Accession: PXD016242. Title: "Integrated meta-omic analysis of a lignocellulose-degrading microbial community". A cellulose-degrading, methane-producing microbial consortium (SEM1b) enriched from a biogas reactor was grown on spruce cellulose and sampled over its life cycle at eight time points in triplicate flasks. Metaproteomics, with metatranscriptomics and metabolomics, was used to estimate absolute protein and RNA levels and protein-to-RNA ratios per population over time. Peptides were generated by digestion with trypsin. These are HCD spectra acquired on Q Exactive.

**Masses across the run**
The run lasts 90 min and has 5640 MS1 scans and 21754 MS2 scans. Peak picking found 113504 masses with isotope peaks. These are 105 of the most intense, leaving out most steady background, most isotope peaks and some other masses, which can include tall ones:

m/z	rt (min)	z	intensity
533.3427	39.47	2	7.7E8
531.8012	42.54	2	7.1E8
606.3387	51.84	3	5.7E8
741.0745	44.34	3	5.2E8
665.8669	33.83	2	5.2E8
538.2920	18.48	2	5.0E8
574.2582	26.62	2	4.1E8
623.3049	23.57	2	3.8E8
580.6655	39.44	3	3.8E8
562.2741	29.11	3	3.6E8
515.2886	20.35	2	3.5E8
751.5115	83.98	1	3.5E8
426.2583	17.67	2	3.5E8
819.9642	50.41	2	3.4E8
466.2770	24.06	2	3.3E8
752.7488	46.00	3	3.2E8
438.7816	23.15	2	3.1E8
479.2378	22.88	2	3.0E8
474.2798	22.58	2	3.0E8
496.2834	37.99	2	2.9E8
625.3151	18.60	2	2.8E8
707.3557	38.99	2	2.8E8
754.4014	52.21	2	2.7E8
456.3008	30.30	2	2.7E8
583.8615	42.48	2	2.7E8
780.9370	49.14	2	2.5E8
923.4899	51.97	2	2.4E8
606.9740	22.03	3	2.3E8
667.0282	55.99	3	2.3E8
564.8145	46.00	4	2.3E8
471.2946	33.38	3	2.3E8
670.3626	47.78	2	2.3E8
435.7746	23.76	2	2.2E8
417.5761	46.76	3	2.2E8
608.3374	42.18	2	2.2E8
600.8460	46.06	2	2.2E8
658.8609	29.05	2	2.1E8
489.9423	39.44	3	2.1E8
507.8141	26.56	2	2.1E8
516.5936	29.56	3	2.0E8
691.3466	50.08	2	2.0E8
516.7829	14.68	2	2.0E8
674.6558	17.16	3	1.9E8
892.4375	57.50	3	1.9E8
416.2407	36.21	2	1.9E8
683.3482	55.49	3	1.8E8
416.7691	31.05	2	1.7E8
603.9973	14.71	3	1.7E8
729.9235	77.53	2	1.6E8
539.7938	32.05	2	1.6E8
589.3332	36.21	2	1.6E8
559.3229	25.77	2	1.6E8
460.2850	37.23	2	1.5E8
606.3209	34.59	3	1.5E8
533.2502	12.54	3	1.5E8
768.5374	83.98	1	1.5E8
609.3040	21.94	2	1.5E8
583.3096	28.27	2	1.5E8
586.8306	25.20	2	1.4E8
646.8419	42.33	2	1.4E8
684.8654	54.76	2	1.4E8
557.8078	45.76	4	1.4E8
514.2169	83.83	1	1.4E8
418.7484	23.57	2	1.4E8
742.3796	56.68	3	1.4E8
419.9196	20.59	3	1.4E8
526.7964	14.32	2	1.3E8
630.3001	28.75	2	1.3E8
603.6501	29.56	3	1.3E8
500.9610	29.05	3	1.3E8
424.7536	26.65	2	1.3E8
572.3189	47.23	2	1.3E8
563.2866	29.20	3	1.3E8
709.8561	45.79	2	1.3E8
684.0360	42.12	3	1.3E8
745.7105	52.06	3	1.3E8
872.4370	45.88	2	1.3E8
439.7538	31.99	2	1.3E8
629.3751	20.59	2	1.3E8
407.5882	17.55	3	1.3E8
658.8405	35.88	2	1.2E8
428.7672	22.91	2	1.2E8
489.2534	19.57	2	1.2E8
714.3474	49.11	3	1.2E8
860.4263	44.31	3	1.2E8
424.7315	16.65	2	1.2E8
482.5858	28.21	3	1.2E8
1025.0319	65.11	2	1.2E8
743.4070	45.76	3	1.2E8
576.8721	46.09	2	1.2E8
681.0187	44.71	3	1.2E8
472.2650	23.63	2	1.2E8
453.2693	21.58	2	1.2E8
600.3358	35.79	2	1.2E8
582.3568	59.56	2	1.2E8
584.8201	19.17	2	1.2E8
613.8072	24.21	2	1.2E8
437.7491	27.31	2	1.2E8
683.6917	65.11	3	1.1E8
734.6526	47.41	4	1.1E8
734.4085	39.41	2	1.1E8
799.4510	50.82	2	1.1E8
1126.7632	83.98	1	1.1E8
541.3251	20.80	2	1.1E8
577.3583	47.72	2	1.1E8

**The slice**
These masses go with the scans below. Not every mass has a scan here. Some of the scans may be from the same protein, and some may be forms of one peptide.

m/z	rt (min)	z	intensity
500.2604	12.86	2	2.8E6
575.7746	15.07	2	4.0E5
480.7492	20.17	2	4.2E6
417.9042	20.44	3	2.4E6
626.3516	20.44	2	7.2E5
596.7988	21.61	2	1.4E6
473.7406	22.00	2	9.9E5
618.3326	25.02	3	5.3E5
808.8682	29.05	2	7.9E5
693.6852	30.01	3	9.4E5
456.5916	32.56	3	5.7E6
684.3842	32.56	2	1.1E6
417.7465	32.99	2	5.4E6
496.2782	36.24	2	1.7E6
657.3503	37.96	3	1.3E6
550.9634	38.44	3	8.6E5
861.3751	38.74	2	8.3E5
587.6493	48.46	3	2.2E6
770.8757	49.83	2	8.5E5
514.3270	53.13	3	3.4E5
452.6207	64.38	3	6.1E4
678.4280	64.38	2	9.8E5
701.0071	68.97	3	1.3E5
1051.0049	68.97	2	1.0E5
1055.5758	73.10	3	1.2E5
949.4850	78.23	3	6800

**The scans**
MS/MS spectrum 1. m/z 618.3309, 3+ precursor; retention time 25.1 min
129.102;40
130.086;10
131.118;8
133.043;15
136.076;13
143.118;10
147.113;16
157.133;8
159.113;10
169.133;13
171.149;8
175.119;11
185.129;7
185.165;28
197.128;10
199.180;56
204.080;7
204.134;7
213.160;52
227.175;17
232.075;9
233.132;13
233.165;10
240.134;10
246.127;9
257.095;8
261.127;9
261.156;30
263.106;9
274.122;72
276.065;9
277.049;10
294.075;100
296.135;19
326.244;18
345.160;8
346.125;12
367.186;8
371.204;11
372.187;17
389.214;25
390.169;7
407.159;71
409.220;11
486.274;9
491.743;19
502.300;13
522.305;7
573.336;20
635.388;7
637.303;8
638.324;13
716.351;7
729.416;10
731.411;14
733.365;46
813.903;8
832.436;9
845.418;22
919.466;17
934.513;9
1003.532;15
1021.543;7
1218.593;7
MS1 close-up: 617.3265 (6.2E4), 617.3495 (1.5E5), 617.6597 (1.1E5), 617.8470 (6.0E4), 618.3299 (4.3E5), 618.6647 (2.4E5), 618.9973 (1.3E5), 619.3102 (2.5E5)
Proposed peptide: IISAHLGNGASVC(cam)AIQGGK [99%]
Protein: Acetate kinase (ackA, B5Y7W0, Coprothermobacter proteolyticus)
Fragment ions:
- y1-H2O, 129.10
- y1-NH3, 130.09
- immonium C(cam), 133.04
- y1, 147.11
- a2, 199.18
- y2, 204.13
- b2, 227.18
- y3, 261.16
- int(SAH), 296.14
- int(C(cam)AI), 345.16
- y7²⁺, 367.19
- y4-H2O, 371.20
- y4-NH3, 372.19
- y4, 389.21
- int(ISAH), 409.22
- y5, 502.30
- b5, 522.31
- y6, 573.34
- b6, 635.39
- y7, 733.37
- y17²⁺, 813.90
- y8, 832.44
- b18-NH3²⁺, 845.42
- y9, 919.47
- b10, 934.51
- b11-H2O, 1003.53
- b11, 1021.54
- y13, 1218.59

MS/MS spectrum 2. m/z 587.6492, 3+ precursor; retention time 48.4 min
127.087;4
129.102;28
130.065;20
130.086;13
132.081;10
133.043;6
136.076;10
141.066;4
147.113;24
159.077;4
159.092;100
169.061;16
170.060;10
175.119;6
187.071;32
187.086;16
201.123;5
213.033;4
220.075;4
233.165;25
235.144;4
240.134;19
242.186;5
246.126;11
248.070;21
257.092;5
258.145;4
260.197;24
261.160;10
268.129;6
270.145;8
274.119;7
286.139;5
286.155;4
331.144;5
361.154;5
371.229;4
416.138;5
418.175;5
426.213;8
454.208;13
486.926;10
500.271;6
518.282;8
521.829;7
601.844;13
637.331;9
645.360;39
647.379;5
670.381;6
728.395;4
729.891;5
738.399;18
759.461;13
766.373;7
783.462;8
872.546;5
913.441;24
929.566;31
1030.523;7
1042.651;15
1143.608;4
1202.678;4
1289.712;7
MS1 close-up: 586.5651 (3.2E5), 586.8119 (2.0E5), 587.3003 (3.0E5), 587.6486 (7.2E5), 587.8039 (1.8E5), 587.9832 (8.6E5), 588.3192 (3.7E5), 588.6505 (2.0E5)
Proposed peptide: EGVWC(cam)SLGLLEKEIK [85%] / EGVWC(cam)SLGLLKEEIK [10%]
Two adjacent residues could be the other way round.
Protein: D-alanine--D-alanine ligase (ddl, A0A1H3EQL3, Tepidimicrobium xylanilyticum)
Fragment ions, assuming the first:
- y1-H2O, 129.10
- y1-NH3, 130.09
- immonium C(cam), 133.04
- y1, 147.11
- a2, 159.08
- immonium W, 159.09
- b2-H2O, 169.06
- b2, 187.07
- int(SL), 201.12
- int(C(cam)S-CO), 220.08
- y2-H2O, 242.19
- int(C(cam)S), 248.07
- a3, 258.15
- y2, 260.20
- b3-H2O, 268.13
- b3, 286.14
- int(VW), 286.16
- int(C(cam)SL), 361.15
- y3-H2O, 371.23
- int(C(cam)SLG), 418.18
- b4-H2O, 454.21
- int(LEKE), 500.27
- y9²⁺, 521.83
- y11²⁺, 645.36
- y12-NH3²⁺, 729.89
- y12²⁺, 738.40
- y6, 759.46
- y7, 872.55
- y8, 929.57
- y9, 1042.65
- y11, 1289.71

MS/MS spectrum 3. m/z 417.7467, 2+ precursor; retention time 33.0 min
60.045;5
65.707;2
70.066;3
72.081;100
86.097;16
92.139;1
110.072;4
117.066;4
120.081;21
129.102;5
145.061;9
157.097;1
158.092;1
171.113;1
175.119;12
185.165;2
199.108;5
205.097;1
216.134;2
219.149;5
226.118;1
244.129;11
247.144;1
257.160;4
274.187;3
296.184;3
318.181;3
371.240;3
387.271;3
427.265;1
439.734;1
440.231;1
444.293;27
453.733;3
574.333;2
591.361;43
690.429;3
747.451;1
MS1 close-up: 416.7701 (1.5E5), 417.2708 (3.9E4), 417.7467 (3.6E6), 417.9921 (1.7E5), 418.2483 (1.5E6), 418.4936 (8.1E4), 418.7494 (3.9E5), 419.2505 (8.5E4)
Proposed peptide: SGVFGLVR [99%]
Protein: Acetate kinase (ackA, B5Y7W0, Coprothermobacter proteolyticus)
Fragment ions:
- a1, 60.05
- immonium V, 72.08
- immonium L/I, 86.10
- a2, 117.07
- immonium F, 120.08
- int(GV-CO), 129.10
- b2, 145.06
- int(GV), 157.10
- y1-NH3, 158.09
- int(GL), 171.11
- y1, 175.12
- int(FG), 205.10
- a3, 216.13
- int(VF-CO), 219.15
- b3-H2O, 226.12
- b3, 244.13
- int(VF), 247.14
- y2-NH3, 257.16
- y2, 274.19
- y5²⁺, 296.18
- int(FGL), 318.18
- y3, 387.27
- y4-NH3, 427.27
- y4, 444.29
- y5-NH3, 574.33
- y5, 591.36
- y6, 690.43
- y7, 747.45

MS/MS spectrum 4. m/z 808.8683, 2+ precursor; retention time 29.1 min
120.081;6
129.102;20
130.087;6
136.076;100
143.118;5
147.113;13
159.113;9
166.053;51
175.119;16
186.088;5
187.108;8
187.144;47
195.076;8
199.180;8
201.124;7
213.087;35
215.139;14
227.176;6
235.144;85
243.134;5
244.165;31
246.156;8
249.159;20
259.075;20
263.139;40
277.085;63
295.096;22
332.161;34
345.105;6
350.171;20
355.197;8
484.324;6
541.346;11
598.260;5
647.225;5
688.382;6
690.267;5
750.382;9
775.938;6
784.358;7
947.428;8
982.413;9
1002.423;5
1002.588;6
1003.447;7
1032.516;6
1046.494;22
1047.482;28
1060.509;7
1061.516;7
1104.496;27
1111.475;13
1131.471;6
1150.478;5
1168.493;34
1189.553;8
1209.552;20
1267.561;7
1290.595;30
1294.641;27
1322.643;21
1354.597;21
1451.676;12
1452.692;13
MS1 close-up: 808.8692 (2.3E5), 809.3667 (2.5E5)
Proposed peptide: YVSVGPGRDDYIEM(ox) [99%]
Protein: Adenylosuccinate synthetase (purA, L7VQU9, Thermoclostridium stercorarium)
Fragment ions:
- immonium Y, 136.08
- int(VS-CO), 159.11
- y1, 166.05
- int(VS), 187.11
- int(IE-CO), 215.14
- a2, 235.14
- int(IE), 243.13
- b2, 263.14
- y2-H2O, 277.09
- y2, 295.10
- b3-H2O, 332.16
- b3, 350.17
- b10, 1046.49
- y10-CH4SO, 1104.50
- y9, 1111.48
- y10-H2O, 1150.48
- y10, 1168.49
- b11, 1209.55
- y11, 1267.56
- y12-CH4SO, 1290.60
- a12, 1294.64
- b12, 1322.64
- y12, 1354.60
- b13, 1451.68

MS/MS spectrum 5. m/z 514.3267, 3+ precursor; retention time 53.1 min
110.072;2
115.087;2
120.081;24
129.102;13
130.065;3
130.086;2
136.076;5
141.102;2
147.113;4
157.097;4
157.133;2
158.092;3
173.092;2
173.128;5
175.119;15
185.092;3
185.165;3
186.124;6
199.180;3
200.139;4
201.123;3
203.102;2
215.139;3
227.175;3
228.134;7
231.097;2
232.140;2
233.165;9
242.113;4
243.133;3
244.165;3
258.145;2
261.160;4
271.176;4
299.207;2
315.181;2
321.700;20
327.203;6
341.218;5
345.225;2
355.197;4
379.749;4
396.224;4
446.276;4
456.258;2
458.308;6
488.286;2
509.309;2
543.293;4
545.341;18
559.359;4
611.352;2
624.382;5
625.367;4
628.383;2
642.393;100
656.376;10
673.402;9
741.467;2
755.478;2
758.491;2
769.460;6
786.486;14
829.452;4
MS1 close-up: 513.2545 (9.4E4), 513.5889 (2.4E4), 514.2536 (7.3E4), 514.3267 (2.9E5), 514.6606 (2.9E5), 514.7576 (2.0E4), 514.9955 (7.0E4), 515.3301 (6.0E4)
Proposed peptide: GKFILNLLPSGILR [99%]
Protein: Adenylosuccinate synthetase (purA, L7VQU9, Thermoclostridium stercorarium)
Fragment ions:
- immonium F, 120.08
- int(PS-CO), 157.10
- y1-NH3, 158.09
- y1, 175.12
- int(PS), 185.09
- b2, 186.12
- int(IL-CO), 199.18
- int(LN-CO), 200.14
- int(IL), 227.18
- int(LN), 228.13
- int(FI-CO), 233.17
- int(PSG), 242.11
- int(SGI), 258.15
- int(FI), 261.16
- y2-NH3, 271.18
- b3-H2O, 315.18
- y6²⁺, 321.70
- int(ILN), 341.22
- int(LPSG), 355.20
- b4, 446.28
- y4, 458.31
- int(FILN), 488.29
- y5, 545.34
- b5, 559.36
- y6-H2O, 624.38
- y6-NH3, 625.37
- y6, 642.39
- b6-NH3, 656.38
- b6, 673.40
- y7, 755.48
- a7, 758.49
- b7-NH3, 769.46
- b7, 786.49

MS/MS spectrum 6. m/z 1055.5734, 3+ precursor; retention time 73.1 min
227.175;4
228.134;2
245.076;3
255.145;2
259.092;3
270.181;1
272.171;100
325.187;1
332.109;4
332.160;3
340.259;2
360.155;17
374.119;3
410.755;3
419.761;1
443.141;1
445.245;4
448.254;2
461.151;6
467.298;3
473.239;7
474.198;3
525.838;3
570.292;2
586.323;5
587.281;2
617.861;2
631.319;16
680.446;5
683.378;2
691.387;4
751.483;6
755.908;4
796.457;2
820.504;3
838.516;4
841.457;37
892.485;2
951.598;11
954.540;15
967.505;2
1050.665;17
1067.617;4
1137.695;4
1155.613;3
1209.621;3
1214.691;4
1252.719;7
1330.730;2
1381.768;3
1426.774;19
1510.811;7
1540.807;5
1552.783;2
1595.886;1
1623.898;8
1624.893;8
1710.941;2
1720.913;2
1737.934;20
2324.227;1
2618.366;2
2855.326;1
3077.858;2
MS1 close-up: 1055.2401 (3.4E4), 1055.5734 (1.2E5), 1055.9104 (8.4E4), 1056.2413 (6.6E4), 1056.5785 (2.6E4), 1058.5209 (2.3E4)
Proposed peptide: not identified

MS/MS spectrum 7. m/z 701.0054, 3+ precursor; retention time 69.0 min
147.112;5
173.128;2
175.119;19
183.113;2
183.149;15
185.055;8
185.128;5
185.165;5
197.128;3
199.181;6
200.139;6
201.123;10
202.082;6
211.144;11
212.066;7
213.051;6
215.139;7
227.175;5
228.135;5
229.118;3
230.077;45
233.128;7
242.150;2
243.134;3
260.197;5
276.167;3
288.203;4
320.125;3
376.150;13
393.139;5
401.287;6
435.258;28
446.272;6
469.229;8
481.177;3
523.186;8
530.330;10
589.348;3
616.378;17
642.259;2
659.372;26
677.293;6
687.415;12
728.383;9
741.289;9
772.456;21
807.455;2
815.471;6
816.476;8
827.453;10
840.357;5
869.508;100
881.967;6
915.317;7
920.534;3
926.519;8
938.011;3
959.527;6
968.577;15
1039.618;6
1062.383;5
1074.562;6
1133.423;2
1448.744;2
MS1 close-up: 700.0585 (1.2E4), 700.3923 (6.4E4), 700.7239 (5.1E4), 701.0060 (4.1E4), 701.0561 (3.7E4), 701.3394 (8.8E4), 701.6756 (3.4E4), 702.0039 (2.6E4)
Proposed peptide: DNYPYN(deam)M(ox)FAVPLEEIIR [98%]
Protein: Phenylacetate-coenzyme A ligase (TEPIRE1_0787, F4LWL2, Tepidanaerobacter acetatoxydans)
Fragment ions:
- y1, 175.12
- int(PL-CO), 183.15
- int(VP), 197.13
- int(II-CO), 199.18
- a2, 202.08
- int(PL), 211.14
- b2-H2O, 212.07
- b2-NH3, 213.05
- int(LE-CO), 215.14
- int(II), 227.18
- b2, 230.08
- int(LE), 243.13
- y2, 288.20
- int(PYN(deam)), 376.15
- b3, 393.14
- y3, 401.29
- y7²⁺, 435.26
- int(PLEE), 469.23
- int(N(deam)M(ox)FA), 481.18
- int(PYN(deam)M(ox)), 523.19
- y4, 530.33
- y5, 659.37
- int(PYN(deam)M(ox)FA), 741.29
- y6, 772.46
- y7, 869.51
- b7, 915.32
- y8, 968.58
- y9, 1039.62
- b8, 1062.38
- b9, 1133.42
- y12, 1448.74

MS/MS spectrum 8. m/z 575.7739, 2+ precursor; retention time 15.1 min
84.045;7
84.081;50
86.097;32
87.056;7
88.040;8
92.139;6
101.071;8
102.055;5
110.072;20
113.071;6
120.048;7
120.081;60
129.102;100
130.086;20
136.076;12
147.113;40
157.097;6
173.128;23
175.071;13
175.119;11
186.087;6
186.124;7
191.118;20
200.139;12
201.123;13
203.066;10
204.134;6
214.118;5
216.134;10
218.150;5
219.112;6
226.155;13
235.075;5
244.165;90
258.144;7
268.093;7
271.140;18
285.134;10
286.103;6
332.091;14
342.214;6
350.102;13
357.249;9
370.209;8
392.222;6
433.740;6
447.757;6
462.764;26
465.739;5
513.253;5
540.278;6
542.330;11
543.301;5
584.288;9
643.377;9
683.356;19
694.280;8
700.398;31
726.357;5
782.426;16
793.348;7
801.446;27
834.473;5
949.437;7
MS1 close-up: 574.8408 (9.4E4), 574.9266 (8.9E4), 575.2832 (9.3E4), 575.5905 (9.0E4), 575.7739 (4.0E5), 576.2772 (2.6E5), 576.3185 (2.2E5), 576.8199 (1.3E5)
Proposed peptide: DSM(ox)TGTGQLPK [99%]
Protein: Serine--tRNA ligase (serS, F4LTB8, Tepidanaerobacter acetatoxydans)
Fragment ions:
- immonium Q-NH3, 84.05
- immonium K-NH3, 84.08
- immonium L/I, 86.10
- a1, 88.04
- immonium Q, 101.07
- y1-H2O, 129.10
- y1-NH3, 130.09
- y1, 147.11
- a2, 175.07
- b2, 203.07
- y2-H2O, 226.16
- y2, 244.17
- b3-CH4SO, 286.10
- b3-H2O, 332.09
- b3, 350.10
- y3, 357.25
- y8-H2O²⁺, 392.22
- y9-H2O²⁺, 465.74
- y5, 542.33
- y6, 643.38
- y7, 700.40
- y8, 801.45

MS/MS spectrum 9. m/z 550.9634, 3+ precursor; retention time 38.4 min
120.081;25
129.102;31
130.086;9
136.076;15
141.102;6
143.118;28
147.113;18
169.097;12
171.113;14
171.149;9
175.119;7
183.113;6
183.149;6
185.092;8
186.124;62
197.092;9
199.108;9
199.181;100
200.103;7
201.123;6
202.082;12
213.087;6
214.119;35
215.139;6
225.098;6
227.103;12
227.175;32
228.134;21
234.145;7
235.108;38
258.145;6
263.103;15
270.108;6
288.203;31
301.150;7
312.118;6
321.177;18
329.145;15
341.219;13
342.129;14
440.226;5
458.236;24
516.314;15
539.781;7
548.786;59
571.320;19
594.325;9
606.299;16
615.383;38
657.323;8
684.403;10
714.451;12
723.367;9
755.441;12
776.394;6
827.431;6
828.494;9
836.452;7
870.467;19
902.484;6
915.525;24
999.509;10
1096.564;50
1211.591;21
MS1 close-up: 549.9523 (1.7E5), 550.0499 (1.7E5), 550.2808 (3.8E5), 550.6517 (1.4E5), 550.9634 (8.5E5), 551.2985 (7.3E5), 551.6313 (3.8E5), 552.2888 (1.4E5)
Proposed peptide: LLNVDPEDALLHSSK [99%]
Protein: MazG family protein (COPRO5265_0540, B5Y801, Coprothermobacter proteolyticus)
Fragment ions:
- y1-H2O, 129.10
- y1-NH3, 130.09
- y1, 147.11
- int(DP-CO), 185.09
- int(NV-CO), 186.12
- int(PE-CO), 199.11
- a2, 199.18
- int(DP), 213.09
- int(NV), 214.12
- int(HS), 225.10
- int(PE), 227.10
- b2, 227.18
- int(LN), 228.13
- y2, 234.15
- y3, 321.18
- int(NVD), 329.15
- b3, 341.22
- int(DPE), 342.13
- y4-H2O, 440.23
- y4, 458.24
- y10-H2O²⁺, 539.78
- y10²⁺, 548.79
- y5, 571.32
- y11²⁺, 606.30
- y6, 684.40
- y7, 755.44
- y8, 870.47
- y9, 999.51
- y10, 1096.56
- y11, 1211.59

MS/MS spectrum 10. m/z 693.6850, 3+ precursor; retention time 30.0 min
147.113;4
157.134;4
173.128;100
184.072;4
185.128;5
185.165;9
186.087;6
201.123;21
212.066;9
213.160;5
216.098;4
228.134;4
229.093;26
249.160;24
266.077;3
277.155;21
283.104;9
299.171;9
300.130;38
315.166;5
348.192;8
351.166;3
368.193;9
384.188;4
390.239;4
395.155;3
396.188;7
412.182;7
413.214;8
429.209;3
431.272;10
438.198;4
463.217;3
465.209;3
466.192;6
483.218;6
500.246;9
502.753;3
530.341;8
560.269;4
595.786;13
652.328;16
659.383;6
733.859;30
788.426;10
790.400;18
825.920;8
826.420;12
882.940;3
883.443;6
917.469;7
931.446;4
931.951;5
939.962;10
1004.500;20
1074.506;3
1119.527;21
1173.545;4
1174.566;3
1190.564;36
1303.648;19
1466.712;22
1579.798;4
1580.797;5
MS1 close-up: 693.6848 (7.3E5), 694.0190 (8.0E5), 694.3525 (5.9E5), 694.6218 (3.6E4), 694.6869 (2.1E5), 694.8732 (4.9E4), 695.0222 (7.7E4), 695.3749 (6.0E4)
Proposed peptide: SLNNAIYLADSEEEVRQK [99%]
Protein: Tryptophan--tRNA ligase (trpS, L7VPR4, Thermoclostridium stercorarium)
Fragment ions:
- y1, 147.11
- int(AI-CO), 157.13
- a2, 173.13
- int(AI), 185.13
- int(NA), 186.09
- b2, 201.12
- int(LN), 228.13
- int(NN), 229.09
- int(IY-CO), 249.16
- int(IY), 277.16
- int(NAI), 299.17
- int(NNA), 300.13
- b3, 315.17
- int(AIY), 348.19
- int(IYL), 390.24
- b4-NH3, 412.18
- int(LNNA), 413.21
- b4, 429.21
- y3, 431.27
- int(YLAD), 463.22
- b5-NH3, 483.22
- b5, 500.25
- y8²⁺, 502.75
- y4, 530.34
- y9²⁺, 560.27
- y10²⁺, 595.79
- y11²⁺, 652.33
- y5, 659.38
- y12²⁺, 733.86
- y6, 788.43
- y13²⁺, 790.40
- y14²⁺, 825.92
- y14²⁺ isotope, 826.42
- y15²⁺, 882.94
- y15²⁺ isotope, 883.44
- y7, 917.47
- y16-NH3²⁺, 931.45
- y16-NH3²⁺ isotope, 931.95
- y16²⁺, 939.96
- y8, 1004.50
- y9, 1119.53
- y10-NH3, 1173.55
- y10, 1190.56
- y11, 1303.65
- y12, 1466.71
- y13, 1579.80
- y13 isotope, 1580.80

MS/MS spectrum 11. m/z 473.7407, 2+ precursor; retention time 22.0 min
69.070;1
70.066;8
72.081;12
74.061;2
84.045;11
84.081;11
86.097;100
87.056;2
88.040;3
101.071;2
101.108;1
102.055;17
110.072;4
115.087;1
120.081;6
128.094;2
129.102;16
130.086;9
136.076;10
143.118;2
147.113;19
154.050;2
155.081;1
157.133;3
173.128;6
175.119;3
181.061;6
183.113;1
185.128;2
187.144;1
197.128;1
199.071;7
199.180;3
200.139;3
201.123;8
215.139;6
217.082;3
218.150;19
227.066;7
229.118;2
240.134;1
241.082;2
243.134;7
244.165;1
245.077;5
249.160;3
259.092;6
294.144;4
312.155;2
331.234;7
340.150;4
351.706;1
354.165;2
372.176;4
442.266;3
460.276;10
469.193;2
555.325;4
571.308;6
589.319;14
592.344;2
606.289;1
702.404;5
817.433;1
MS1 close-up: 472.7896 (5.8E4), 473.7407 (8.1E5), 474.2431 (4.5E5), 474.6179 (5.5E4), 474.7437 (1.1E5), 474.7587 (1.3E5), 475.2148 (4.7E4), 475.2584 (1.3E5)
Proposed peptide: EDIEELAK [99%]
Protein: Selenoprotein B,glycine/betaine/sarcosine/D-proline reductase family (TEPIRE1_2416, F4LS30, Tepidanaerobacter acetatoxydans)
Fragment ions:
- immonium E-H2O, 84.05
- immonium K-NH3, 84.08
- immonium L/I, 86.10
- immonium D, 88.04
- immonium K, 101.11
- a1, 102.06
- y1-H2O, 129.10
- y1-NH3, 130.09
- y1, 147.11
- int(LA-CO), 157.13
- int(LA), 185.13
- y2-H2O, 200.14
- y2-NH3, 201.12
- int(IE-CO), 215.14
- a2, 217.08
- y2, 218.15
- b2-H2O, 227.07
- int(DI), 229.12
- int(EE-H2O), 241.08
- int(IE), 243.13
- b2, 245.08
- int(EE), 259.09
- y3, 331.23
- b3-H2O, 340.15
- y6²⁺, 351.71
- int(IEE-H2O), 354.17
- int(IEE), 372.18
- y4-H2O, 442.27
- y4, 460.28
- b4-H2O, 469.19
- y5-H2O, 571.31
- y5, 589.32
- y6, 702.40
- y7, 817.43

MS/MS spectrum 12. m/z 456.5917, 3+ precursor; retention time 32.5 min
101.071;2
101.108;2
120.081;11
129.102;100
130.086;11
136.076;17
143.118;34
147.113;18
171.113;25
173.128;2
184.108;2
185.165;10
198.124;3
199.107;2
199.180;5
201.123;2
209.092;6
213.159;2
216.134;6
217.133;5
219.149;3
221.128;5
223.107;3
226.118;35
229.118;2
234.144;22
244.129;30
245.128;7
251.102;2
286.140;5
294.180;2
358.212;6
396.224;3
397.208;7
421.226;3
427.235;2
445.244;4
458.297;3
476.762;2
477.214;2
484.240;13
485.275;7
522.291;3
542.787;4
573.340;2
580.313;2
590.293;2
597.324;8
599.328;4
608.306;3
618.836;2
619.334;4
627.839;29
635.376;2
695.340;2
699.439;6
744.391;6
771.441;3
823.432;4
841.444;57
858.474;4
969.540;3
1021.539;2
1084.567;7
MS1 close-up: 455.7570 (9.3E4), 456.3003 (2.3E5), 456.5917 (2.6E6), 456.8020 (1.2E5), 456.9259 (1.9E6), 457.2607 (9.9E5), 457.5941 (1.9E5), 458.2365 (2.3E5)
Proposed peptide: IGLDKPFLSYSK [99%]
Protein: Acetate kinase (ackA, B5Y7W0, Coprothermobacter proteolyticus)
Fragment ions:
- immonium K, 101.11
- immonium F, 120.08
- y1-H2O, 129.10
- y1-NH3, 130.09
- immonium Y, 136.08
- a2, 143.12
- y1, 147.11
- b2, 171.11
- int(LS-CO), 173.13
- y3²⁺, 199.11
- int(LS), 201.12
- y2-H2O, 216.13
- int(PF-CO), 217.13
- int(SY-CO), 223.11
- int(LD), 229.12
- y2, 234.14
- int(DK), 244.13
- int(PF), 245.13
- int(SY), 251.10
- int(GLD), 286.14
- int(PFL), 358.21
- y3, 397.21
- y7²⁺, 421.23
- int(PFLS), 445.24
- y8-NH3²⁺, 476.76
- y4, 484.24
- y8²⁺, 485.28
- y9²⁺, 542.79
- y5, 597.32
- y10²⁺, 599.33
- int(PFLSY), 608.31
- y11-H2O²⁺, 618.84
- y11²⁺, 627.84
- int(PFLSYS), 695.34
- y6, 744.39
- b7, 771.44
- y7-H2O, 823.43
- y7, 841.44
- y8, 969.54
- y9, 1084.57

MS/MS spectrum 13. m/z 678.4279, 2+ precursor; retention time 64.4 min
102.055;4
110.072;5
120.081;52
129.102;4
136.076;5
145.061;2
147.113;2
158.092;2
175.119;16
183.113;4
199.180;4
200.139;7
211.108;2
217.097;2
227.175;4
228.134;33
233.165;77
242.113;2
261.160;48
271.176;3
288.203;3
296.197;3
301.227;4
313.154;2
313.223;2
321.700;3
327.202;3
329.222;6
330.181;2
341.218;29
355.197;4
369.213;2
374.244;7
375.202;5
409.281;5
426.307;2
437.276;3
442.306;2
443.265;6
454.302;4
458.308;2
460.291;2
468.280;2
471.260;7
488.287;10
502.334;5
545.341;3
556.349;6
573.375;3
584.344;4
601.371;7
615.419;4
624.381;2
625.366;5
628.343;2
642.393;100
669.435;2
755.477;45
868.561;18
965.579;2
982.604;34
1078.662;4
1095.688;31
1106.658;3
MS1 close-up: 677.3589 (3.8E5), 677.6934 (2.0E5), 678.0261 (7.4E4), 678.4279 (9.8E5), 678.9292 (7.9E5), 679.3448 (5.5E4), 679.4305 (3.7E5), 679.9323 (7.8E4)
Relative to scan 5, the neutral mass is about 185.12 Da lighter. Shared peaks include scan 5's y1, y4, y5, y6, y6²⁺ and y7. Moved by the same mass: scan 5's b4 to 261.16 (b2 here), b5 to 374.24 (b3 here), b6 to 488.29 (b4 here), b7 to 601.37 (b5 here).
Proposed peptide: FILNLLPSGILR [99%]
Protein: Adenylosuccinate synthetase (purA, L7VQU9, Thermoclostridium stercorarium)
Fragment ions:
- immonium F, 120.08
- int(SG), 145.06
- y1-NH3, 158.09
- y1, 175.12
- int(IL-CO), 199.18
- int(LN-CO), 200.14
- int(IL), 227.18
- int(LN), 228.13
- a2, 233.17
- int(PSG), 242.11
- b2, 261.16
- y2-NH3, 271.18
- y2, 288.20
- y6²⁺, 321.70
- int(ILN), 341.22
- int(LPSG), 355.20
- b3, 374.24
- int(ILNL), 454.30
- y4, 458.31
- a4, 460.29
- int(PSGIL), 468.28
- b4-NH3, 471.26
- b4, 488.29
- y5, 545.34
- a5, 573.38
- b5-NH3, 584.34
- b5, 601.37
- y6-H2O, 624.38
- y6-NH3, 625.37
- y6, 642.39
- y7, 755.48
- y8, 868.56
- y9-NH3, 965.58
- y9, 982.60
- y10-NH3, 1078.66
- y10, 1095.69

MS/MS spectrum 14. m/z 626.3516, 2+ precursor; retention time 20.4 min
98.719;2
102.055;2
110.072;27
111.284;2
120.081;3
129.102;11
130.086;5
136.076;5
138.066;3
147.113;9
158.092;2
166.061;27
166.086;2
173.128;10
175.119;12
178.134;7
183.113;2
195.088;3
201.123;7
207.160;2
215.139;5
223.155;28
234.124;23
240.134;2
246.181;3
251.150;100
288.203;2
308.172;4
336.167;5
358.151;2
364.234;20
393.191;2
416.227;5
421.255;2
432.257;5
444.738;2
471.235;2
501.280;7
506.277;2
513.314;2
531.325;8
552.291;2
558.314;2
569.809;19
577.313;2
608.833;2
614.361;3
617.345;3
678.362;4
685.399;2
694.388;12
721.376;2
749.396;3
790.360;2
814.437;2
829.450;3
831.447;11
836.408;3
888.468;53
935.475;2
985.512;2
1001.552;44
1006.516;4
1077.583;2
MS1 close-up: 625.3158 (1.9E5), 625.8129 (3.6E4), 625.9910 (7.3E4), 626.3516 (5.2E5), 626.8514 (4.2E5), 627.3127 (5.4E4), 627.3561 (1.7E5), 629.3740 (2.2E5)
Proposed peptide: LHIGHYVGSLR [99%]
Protein: Tryptophan--tRNA ligase (trpS, L7VPR4, Thermoclostridium stercorarium)
Fragment ions:
- immonium H, 110.07
- immonium Y, 136.08
- y1-NH3, 158.09
- y1, 175.12
- int(GH), 195.09
- a2, 223.16
- b2, 251.15
- y2, 288.20
- int(HIG), 308.17
- int(GHY), 358.15
- b3, 364.23
- y7²⁺, 416.23
- b4, 421.26
- y4, 432.26
- y8²⁺, 444.74
- int(IGHY), 471.24
- y9²⁺, 501.28
- y5-H2O, 513.31
- y5, 531.33
- b5, 558.31
- y10²⁺, 569.81
- precursor-H2O²⁺, 617.35
- y6, 694.39
- b6, 721.38
- y7, 831.45
- y8, 888.47
- y9, 1001.55
- b10, 1077.58
Likely also present: LSGNEATAIAM(ox)R (2+), giving b2 201.12, y3 393.19, y4 506.28, y5 577.31, y6 678.36, y7 749.40

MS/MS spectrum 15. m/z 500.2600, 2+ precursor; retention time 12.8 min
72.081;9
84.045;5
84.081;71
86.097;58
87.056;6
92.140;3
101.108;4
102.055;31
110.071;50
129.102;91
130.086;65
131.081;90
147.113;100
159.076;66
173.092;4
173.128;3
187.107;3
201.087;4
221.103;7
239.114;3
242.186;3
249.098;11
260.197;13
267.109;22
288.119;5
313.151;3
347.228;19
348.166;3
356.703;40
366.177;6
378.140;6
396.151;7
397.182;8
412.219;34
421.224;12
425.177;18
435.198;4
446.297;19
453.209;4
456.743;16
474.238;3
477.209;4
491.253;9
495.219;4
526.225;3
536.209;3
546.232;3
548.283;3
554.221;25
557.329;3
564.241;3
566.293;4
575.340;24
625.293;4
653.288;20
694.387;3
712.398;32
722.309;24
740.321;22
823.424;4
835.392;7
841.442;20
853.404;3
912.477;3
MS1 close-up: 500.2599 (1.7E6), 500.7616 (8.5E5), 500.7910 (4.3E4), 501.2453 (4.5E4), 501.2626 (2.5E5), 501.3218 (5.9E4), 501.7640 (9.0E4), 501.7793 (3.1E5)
Proposed peptide: SAEHEVSLK [99%]
Protein: D-alanine--D-alanine ligase (ddl, A0A1H3EQL3, Tepidimicrobium xylanilyticum)
Fragment ions:
- immonium V, 72.08
- immonium E-H2O, 84.05
- immonium K-NH3, 84.08
- immonium L/I, 86.10
- immonium K, 101.11
- immonium E, 102.06
- immonium H, 110.07
- y1-H2O, 129.10
- y1-NH3, 130.09
- a2, 131.08
- y1, 147.11
- b2, 159.08
- int(AE-CO), 173.09
- int(VS), 187.11
- int(AE), 201.09
- int(EH-CO), 239.11
- y2-H2O, 242.19
- int(EH-H2O), 249.10
- y2, 260.20
- int(EH), 267.11
- b3, 288.12
- y3, 347.23
- int(HEV-H2O), 348.17
- y6²⁺, 356.70
- int(HEV), 366.18
- int(EHE-H2O), 378.14
- int(EHE), 396.15
- a4, 397.18
- y7-H2O²⁺, 412.22
- y7²⁺, 421.22
- b4, 425.18
- y4, 446.30
- int(HEVS), 453.21
- y8²⁺, 456.74
- precursor-H2O²⁺, 491.25
- int(EHEV), 495.22
- a5, 526.23
- b5-H2O, 536.21
- b5, 554.22
- y5-H2O, 557.33
- y5, 575.34
- a6, 625.29
- b6, 653.29
- y6-H2O, 694.39
- y6, 712.40
- b7-H2O, 722.31
- b7, 740.32
- y7-H2O, 823.42
- b8-H2O, 835.39
- y7, 841.44
- b8, 853.40
- y8, 912.48

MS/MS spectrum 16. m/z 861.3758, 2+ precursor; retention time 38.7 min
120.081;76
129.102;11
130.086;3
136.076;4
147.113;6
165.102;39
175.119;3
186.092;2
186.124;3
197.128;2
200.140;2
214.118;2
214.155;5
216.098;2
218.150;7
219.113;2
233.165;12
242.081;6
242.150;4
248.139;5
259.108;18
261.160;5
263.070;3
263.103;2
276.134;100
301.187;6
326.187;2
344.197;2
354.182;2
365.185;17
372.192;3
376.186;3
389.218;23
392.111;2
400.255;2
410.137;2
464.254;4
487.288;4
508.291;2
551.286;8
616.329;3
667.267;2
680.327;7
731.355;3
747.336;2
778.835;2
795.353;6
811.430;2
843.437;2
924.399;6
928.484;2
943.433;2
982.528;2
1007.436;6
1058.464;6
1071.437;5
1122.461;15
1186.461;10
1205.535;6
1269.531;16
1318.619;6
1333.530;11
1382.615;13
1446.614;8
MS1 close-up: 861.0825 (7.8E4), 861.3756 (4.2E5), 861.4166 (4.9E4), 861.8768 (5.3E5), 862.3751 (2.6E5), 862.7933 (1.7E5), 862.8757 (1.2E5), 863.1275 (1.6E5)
Proposed peptide: FQLFDM(ox)EDESVM(ox)AK [99%]
Protein: Acetate kinase (ackA, B5Y7W0, Coprothermobacter proteolyticus)
Fragment ions:
- immonium F, 120.08
- y1-H2O, 129.10
- y1-NH3, 130.09
- y1, 147.11
- y2-H2O, 200.14
- int(QL-CO), 214.16
- y2, 218.15
- int(LF-CO), 233.17
- int(QL), 242.15
- a2, 248.14
- b2-NH3, 259.11
- int(LF), 261.16
- int(DM(ox)), 263.07
- int(FD), 263.10
- b2, 276.13
- y3-CH4SO, 301.19
- y3, 365.19
- b3-NH3, 372.19
- int(LFD), 376.19
- b3, 389.22
- int(DM(ox)E), 392.11
- y4-CH4SO, 400.26
- int(FDM(ox)), 410.14
- y4, 464.25
- y5-CH4SO, 487.29
- y5, 551.29
- y6-CH4SO, 616.33
- y11²⁺, 667.27
- y6, 680.33
- y7-CH4SO, 731.36
- y13-H2O²⁺, 778.84
- y7, 795.35
- y8, 924.40
- y9-CH4SO, 1007.44
- y9, 1071.44
- y10-CH4SO, 1122.46
- y10, 1186.46
- y11-CH4SO, 1269.53
- y11, 1333.53
- y12-CH4SO, 1382.62
- y12, 1446.61

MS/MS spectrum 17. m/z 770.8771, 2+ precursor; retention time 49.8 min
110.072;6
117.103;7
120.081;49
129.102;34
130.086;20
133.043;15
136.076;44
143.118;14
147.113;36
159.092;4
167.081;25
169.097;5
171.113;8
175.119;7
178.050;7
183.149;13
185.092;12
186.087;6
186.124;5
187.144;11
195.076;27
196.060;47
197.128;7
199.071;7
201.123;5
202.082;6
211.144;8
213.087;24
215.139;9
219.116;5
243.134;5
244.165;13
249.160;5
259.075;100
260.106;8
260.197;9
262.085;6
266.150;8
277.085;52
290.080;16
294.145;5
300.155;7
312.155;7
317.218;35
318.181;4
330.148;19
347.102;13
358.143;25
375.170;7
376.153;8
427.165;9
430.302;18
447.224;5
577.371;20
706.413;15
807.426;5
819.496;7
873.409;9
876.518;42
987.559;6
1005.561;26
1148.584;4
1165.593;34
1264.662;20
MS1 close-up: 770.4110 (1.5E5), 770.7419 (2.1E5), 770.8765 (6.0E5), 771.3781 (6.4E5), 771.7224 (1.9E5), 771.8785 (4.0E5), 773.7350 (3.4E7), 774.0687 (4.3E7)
Proposed peptide: EM(ox)VC(cam)EGLEFLGIK [99%]
Protein: Acetate kinase (ackA, B5Y7W0, Coprothermobacter proteolyticus)
Fragment ions:
- immonium F, 120.08
- y1-H2O, 129.10
- y1-NH3, 130.09
- immonium C(cam), 133.04
- int(GL-CO), 143.12
- y1, 147.11
- int(GL), 171.11
- b2-CH4SO, 213.09
- int(LE-CO), 215.14
- int(LE), 243.13
- b2-H2O, 259.08
- int(VC(cam)), 260.11
- y2, 260.20
- int(C(cam)E-CO), 262.09
- b2, 277.09
- int(C(cam)E), 290.08
- int(EGL), 300.16
- b3-CH4SO, 312.16
- y3, 317.22
- int(FLG), 318.18
- int(C(cam)EG), 347.10
- b3-H2O, 358.14
- b3, 376.15
- y4, 430.30
- int(GLEF), 447.22
- y5, 577.37
- y6, 706.41
- y7, 819.50
- y8, 876.52
- y9-H2O, 987.56
- y9, 1005.56
- y10, 1165.59
- y11, 1264.66

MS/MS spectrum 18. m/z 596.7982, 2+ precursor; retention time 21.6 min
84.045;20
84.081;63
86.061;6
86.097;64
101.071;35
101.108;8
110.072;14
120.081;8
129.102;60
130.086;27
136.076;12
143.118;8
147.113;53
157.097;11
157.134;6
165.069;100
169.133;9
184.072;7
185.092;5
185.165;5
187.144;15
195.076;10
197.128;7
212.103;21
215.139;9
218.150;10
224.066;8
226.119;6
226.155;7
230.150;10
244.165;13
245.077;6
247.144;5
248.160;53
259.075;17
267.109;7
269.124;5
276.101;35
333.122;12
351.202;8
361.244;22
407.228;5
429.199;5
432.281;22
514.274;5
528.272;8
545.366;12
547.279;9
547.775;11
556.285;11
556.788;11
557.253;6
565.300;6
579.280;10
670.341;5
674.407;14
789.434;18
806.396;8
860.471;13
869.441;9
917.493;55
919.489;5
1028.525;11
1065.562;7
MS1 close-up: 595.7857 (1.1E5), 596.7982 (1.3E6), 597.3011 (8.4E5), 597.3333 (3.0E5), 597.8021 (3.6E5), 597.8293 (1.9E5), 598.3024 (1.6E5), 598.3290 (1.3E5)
Proposed peptide: M(ox)QGADEIALTK [99%]
Protein: Adenylosuccinate synthetase (purA, L7VQU9, Thermoclostridium stercorarium)
Fragment ions:
- immonium E-H2O, 84.05
- immonium K-NH3, 84.08
- immonium L/I, 86.10
- immonium Q, 101.07
- immonium K, 101.11
- y1-H2O, 129.10
- y1-NH3, 130.09
- y1, 147.11
- int(LT-CO), 187.14
- int(LT-H2O), 197.13
- b2-CH4SO, 212.10
- int(LT), 215.14
- y2-H2O, 230.15
- int(DE), 245.08
- y2, 248.16
- b2-NH3, 259.08
- b3-CH4SO, 269.12
- b2, 276.10
- b3, 333.12
- y3, 361.24
- int(ADEI), 429.20
- y4, 432.28
- y10-H2O²⁺, 514.27
- y5, 545.37
- y6, 674.41
- y7, 789.43
- y8, 860.47
- y9, 917.49
- y10-NH3, 1028.53

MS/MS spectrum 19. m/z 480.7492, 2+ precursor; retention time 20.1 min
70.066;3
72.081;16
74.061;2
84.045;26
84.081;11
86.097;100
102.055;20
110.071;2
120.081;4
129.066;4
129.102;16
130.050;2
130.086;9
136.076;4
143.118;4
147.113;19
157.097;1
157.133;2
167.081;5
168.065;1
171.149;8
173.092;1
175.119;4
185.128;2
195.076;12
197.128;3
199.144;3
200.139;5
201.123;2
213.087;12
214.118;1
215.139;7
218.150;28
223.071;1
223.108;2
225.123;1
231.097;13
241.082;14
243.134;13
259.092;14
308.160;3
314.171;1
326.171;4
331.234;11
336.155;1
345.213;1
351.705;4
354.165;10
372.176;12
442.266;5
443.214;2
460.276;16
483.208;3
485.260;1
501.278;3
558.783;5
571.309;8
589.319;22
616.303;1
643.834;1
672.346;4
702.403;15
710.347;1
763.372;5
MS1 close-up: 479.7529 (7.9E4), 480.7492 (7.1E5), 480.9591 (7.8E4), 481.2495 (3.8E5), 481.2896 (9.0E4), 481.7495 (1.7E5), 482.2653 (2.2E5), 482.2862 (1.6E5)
Proposed peptide: EELEELAK [55%] / EEEIELAK [20%] / anything else [25%]
Fragment ions, assuming the first:
- immonium E-H2O, 84.05
- immonium K-NH3, 84.08
- immonium L/I, 86.10
- a1, 102.06
- y1-H2O, 129.10
- y1-NH3, 130.09
- y1, 147.11
- int(LA-CO), 157.13
- int(LA), 185.13
- y2-H2O, 200.14
- y2-NH3, 201.12
- int(EL-CO), 215.14
- y2, 218.15
- int(EL-H2O), 225.12
- a2, 231.10
- b2-H2O, 241.08
- int(EL), 243.13
- b2, 259.09
- int(ELA), 314.17
- y3, 331.23
- y6²⁺, 351.71
- b3-H2O, 354.17
- b3, 372.18
- y4-H2O, 442.27
- int(EELA), 443.21
- y4, 460.28
- b4-H2O, 483.21
- int(LEEL), 485.26
- y5-H2O, 571.31
- y5, 589.32
- y6, 702.40

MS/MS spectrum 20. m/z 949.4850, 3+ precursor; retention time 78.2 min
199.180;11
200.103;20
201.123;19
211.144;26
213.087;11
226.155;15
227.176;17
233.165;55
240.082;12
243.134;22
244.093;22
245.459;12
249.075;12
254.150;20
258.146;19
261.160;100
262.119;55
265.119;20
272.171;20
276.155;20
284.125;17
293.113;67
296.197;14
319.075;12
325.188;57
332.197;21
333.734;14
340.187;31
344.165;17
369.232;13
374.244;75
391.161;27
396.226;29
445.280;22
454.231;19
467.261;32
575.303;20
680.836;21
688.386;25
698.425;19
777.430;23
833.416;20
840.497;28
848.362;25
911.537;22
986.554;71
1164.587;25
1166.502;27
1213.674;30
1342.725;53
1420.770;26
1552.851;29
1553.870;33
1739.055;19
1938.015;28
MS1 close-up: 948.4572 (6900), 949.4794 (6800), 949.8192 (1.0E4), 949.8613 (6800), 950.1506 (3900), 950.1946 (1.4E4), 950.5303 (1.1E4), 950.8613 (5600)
Proposed peptide: none found

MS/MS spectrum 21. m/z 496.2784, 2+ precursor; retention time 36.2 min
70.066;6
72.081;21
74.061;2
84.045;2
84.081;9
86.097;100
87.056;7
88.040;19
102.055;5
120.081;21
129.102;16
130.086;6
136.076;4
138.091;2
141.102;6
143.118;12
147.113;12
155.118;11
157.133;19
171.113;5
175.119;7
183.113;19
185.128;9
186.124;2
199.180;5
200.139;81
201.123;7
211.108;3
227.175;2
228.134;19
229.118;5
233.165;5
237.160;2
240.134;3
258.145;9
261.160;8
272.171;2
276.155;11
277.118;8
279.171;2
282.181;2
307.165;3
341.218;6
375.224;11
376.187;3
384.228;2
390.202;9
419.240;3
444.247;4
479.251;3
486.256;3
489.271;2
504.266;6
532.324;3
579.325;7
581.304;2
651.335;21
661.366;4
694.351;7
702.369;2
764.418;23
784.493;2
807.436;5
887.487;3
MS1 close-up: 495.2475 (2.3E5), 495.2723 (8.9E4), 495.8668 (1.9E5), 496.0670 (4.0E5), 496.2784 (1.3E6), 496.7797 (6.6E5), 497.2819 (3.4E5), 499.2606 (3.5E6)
Proposed peptide: NLLFEVEK [99%]
Protein: Serine--tRNA ligase (serS, F4LTB8, Tepidanaerobacter acetatoxydans)
Fragment ions:
- immonium V, 72.08
- immonium E-H2O, 84.05
- immonium K-NH3, 84.08
- immonium L/I, 86.10
- a1, 87.06
- immonium E, 102.06
- immonium F, 120.08
- y1-H2O, 129.10
- y1-NH3, 130.09
- y1, 147.11
- int(LL-CO), 199.18
- a2, 200.14
- int(EV-CO), 201.12
- b2-NH3, 211.11
- int(LL), 227.18
- b2, 228.13
- int(EV), 229.12
- int(LF-CO), 233.17
- y2-H2O, 258.15
- int(LF), 261.16
- y2, 276.16
- int(FE), 277.12
- b3, 341.22
- y3, 375.22
- int(FEV), 376.19
- int(LFE), 390.20
- y4-H2O, 486.26
- int(LFEV), 489.27
- y4, 504.27
- y5, 651.34
- y6, 764.42

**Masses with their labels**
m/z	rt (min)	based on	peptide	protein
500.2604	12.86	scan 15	SAEHEVSLK	ddl
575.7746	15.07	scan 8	DSM(ox)TGTGQLPK	serS
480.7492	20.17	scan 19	EELEELAK (uncertain)	-
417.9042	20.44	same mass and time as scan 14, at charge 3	LHIGHYVGSLR	trpS
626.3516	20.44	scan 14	LHIGHYVGSLR	trpS
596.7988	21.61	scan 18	M(ox)QGADEIALTK	purA
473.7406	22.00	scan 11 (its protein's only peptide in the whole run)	EDIEELAK	Selenoprotein B,glycine/betaine/sarcosine/D-proline reductase family (F4LS30) (rests on one peptide)
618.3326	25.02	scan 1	IISAHLGNGASVC(cam)AIQGGK	ackA
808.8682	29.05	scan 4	YVSVGPGRDDYIEM(ox)	purA
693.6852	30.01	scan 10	SLNNAIYLADSEEEVRQK	trpS
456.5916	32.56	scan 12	IGLDKPFLSYSK	ackA
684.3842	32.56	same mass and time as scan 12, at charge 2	IGLDKPFLSYSK	ackA
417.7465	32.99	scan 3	SGVFGLVR	ackA
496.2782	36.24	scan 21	NLLFEVEK	serS
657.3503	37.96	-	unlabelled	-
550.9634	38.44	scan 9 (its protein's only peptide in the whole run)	LLNVDPEDALLHSSK	MazG family protein (B5Y801) (rests on one peptide)
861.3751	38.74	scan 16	FQLFDM(ox)EDESVM(ox)AK	ackA
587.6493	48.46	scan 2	EGVWC(cam)SLGLLEKEIK	ddl
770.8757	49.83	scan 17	EM(ox)VC(cam)EGLEFLGIK	ackA
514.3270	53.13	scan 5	GKFILNLLPSGILR	purA
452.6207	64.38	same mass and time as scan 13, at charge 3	FILNLLPSGILR	purA
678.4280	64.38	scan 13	FILNLLPSGILR	purA
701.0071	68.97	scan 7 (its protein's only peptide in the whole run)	DNYPYN(deam)M(ox)FAVPLEEIIR	Phenylacetate-coenzyme A ligase (F4LWL2) (rests on one peptide)
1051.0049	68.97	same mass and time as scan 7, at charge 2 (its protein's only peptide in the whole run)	DNYPYN(deam)M(ox)FAVPLEEIIR	Phenylacetate-coenzyme A ligase (F4LWL2) (rests on one peptide)
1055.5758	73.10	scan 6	unlabelled	-
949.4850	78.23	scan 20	unlabelled	-

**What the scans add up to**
- Scans 1, 3, 12, 16 and 17: 5 peptides of Acetate kinase (ackA, B5Y7W0, Coprothermobacter proteolyticus). These scans cover residues 15-28, 34-45, 204-222, 272-279 and 342-354 of its 400 residues.
- Scans 2 and 15: 2 peptides of D-alanine--D-alanine ligase (ddl, A0A1H3EQL3, Tepidimicrobium xylanilyticum). These scans cover residues 13-21 and 45-59 of its 360 residues.
- Scans 4, 5, 13 and 18: 4 peptides of Adenylosuccinate synthetase (purA, L7VQU9, Thermoclostridium stercorarium). These scans cover residues 47-60, 319-329 and 408-421 of its 421 residues.
- Scans 8 and 21: 2 peptides of Serine--tRNA ligase (serS, F4LTB8, Tepidanaerobacter acetatoxydans). These scans cover residues 39-46 and 202-212 of its 425 residues.
- Scans 10 and 14: 2 peptides of Tryptophan--tRNA ligase (trpS, L7VPR4, Thermoclostridium stercorarium). These scans cover residues 15-25 and 205-222 of its 361 residues.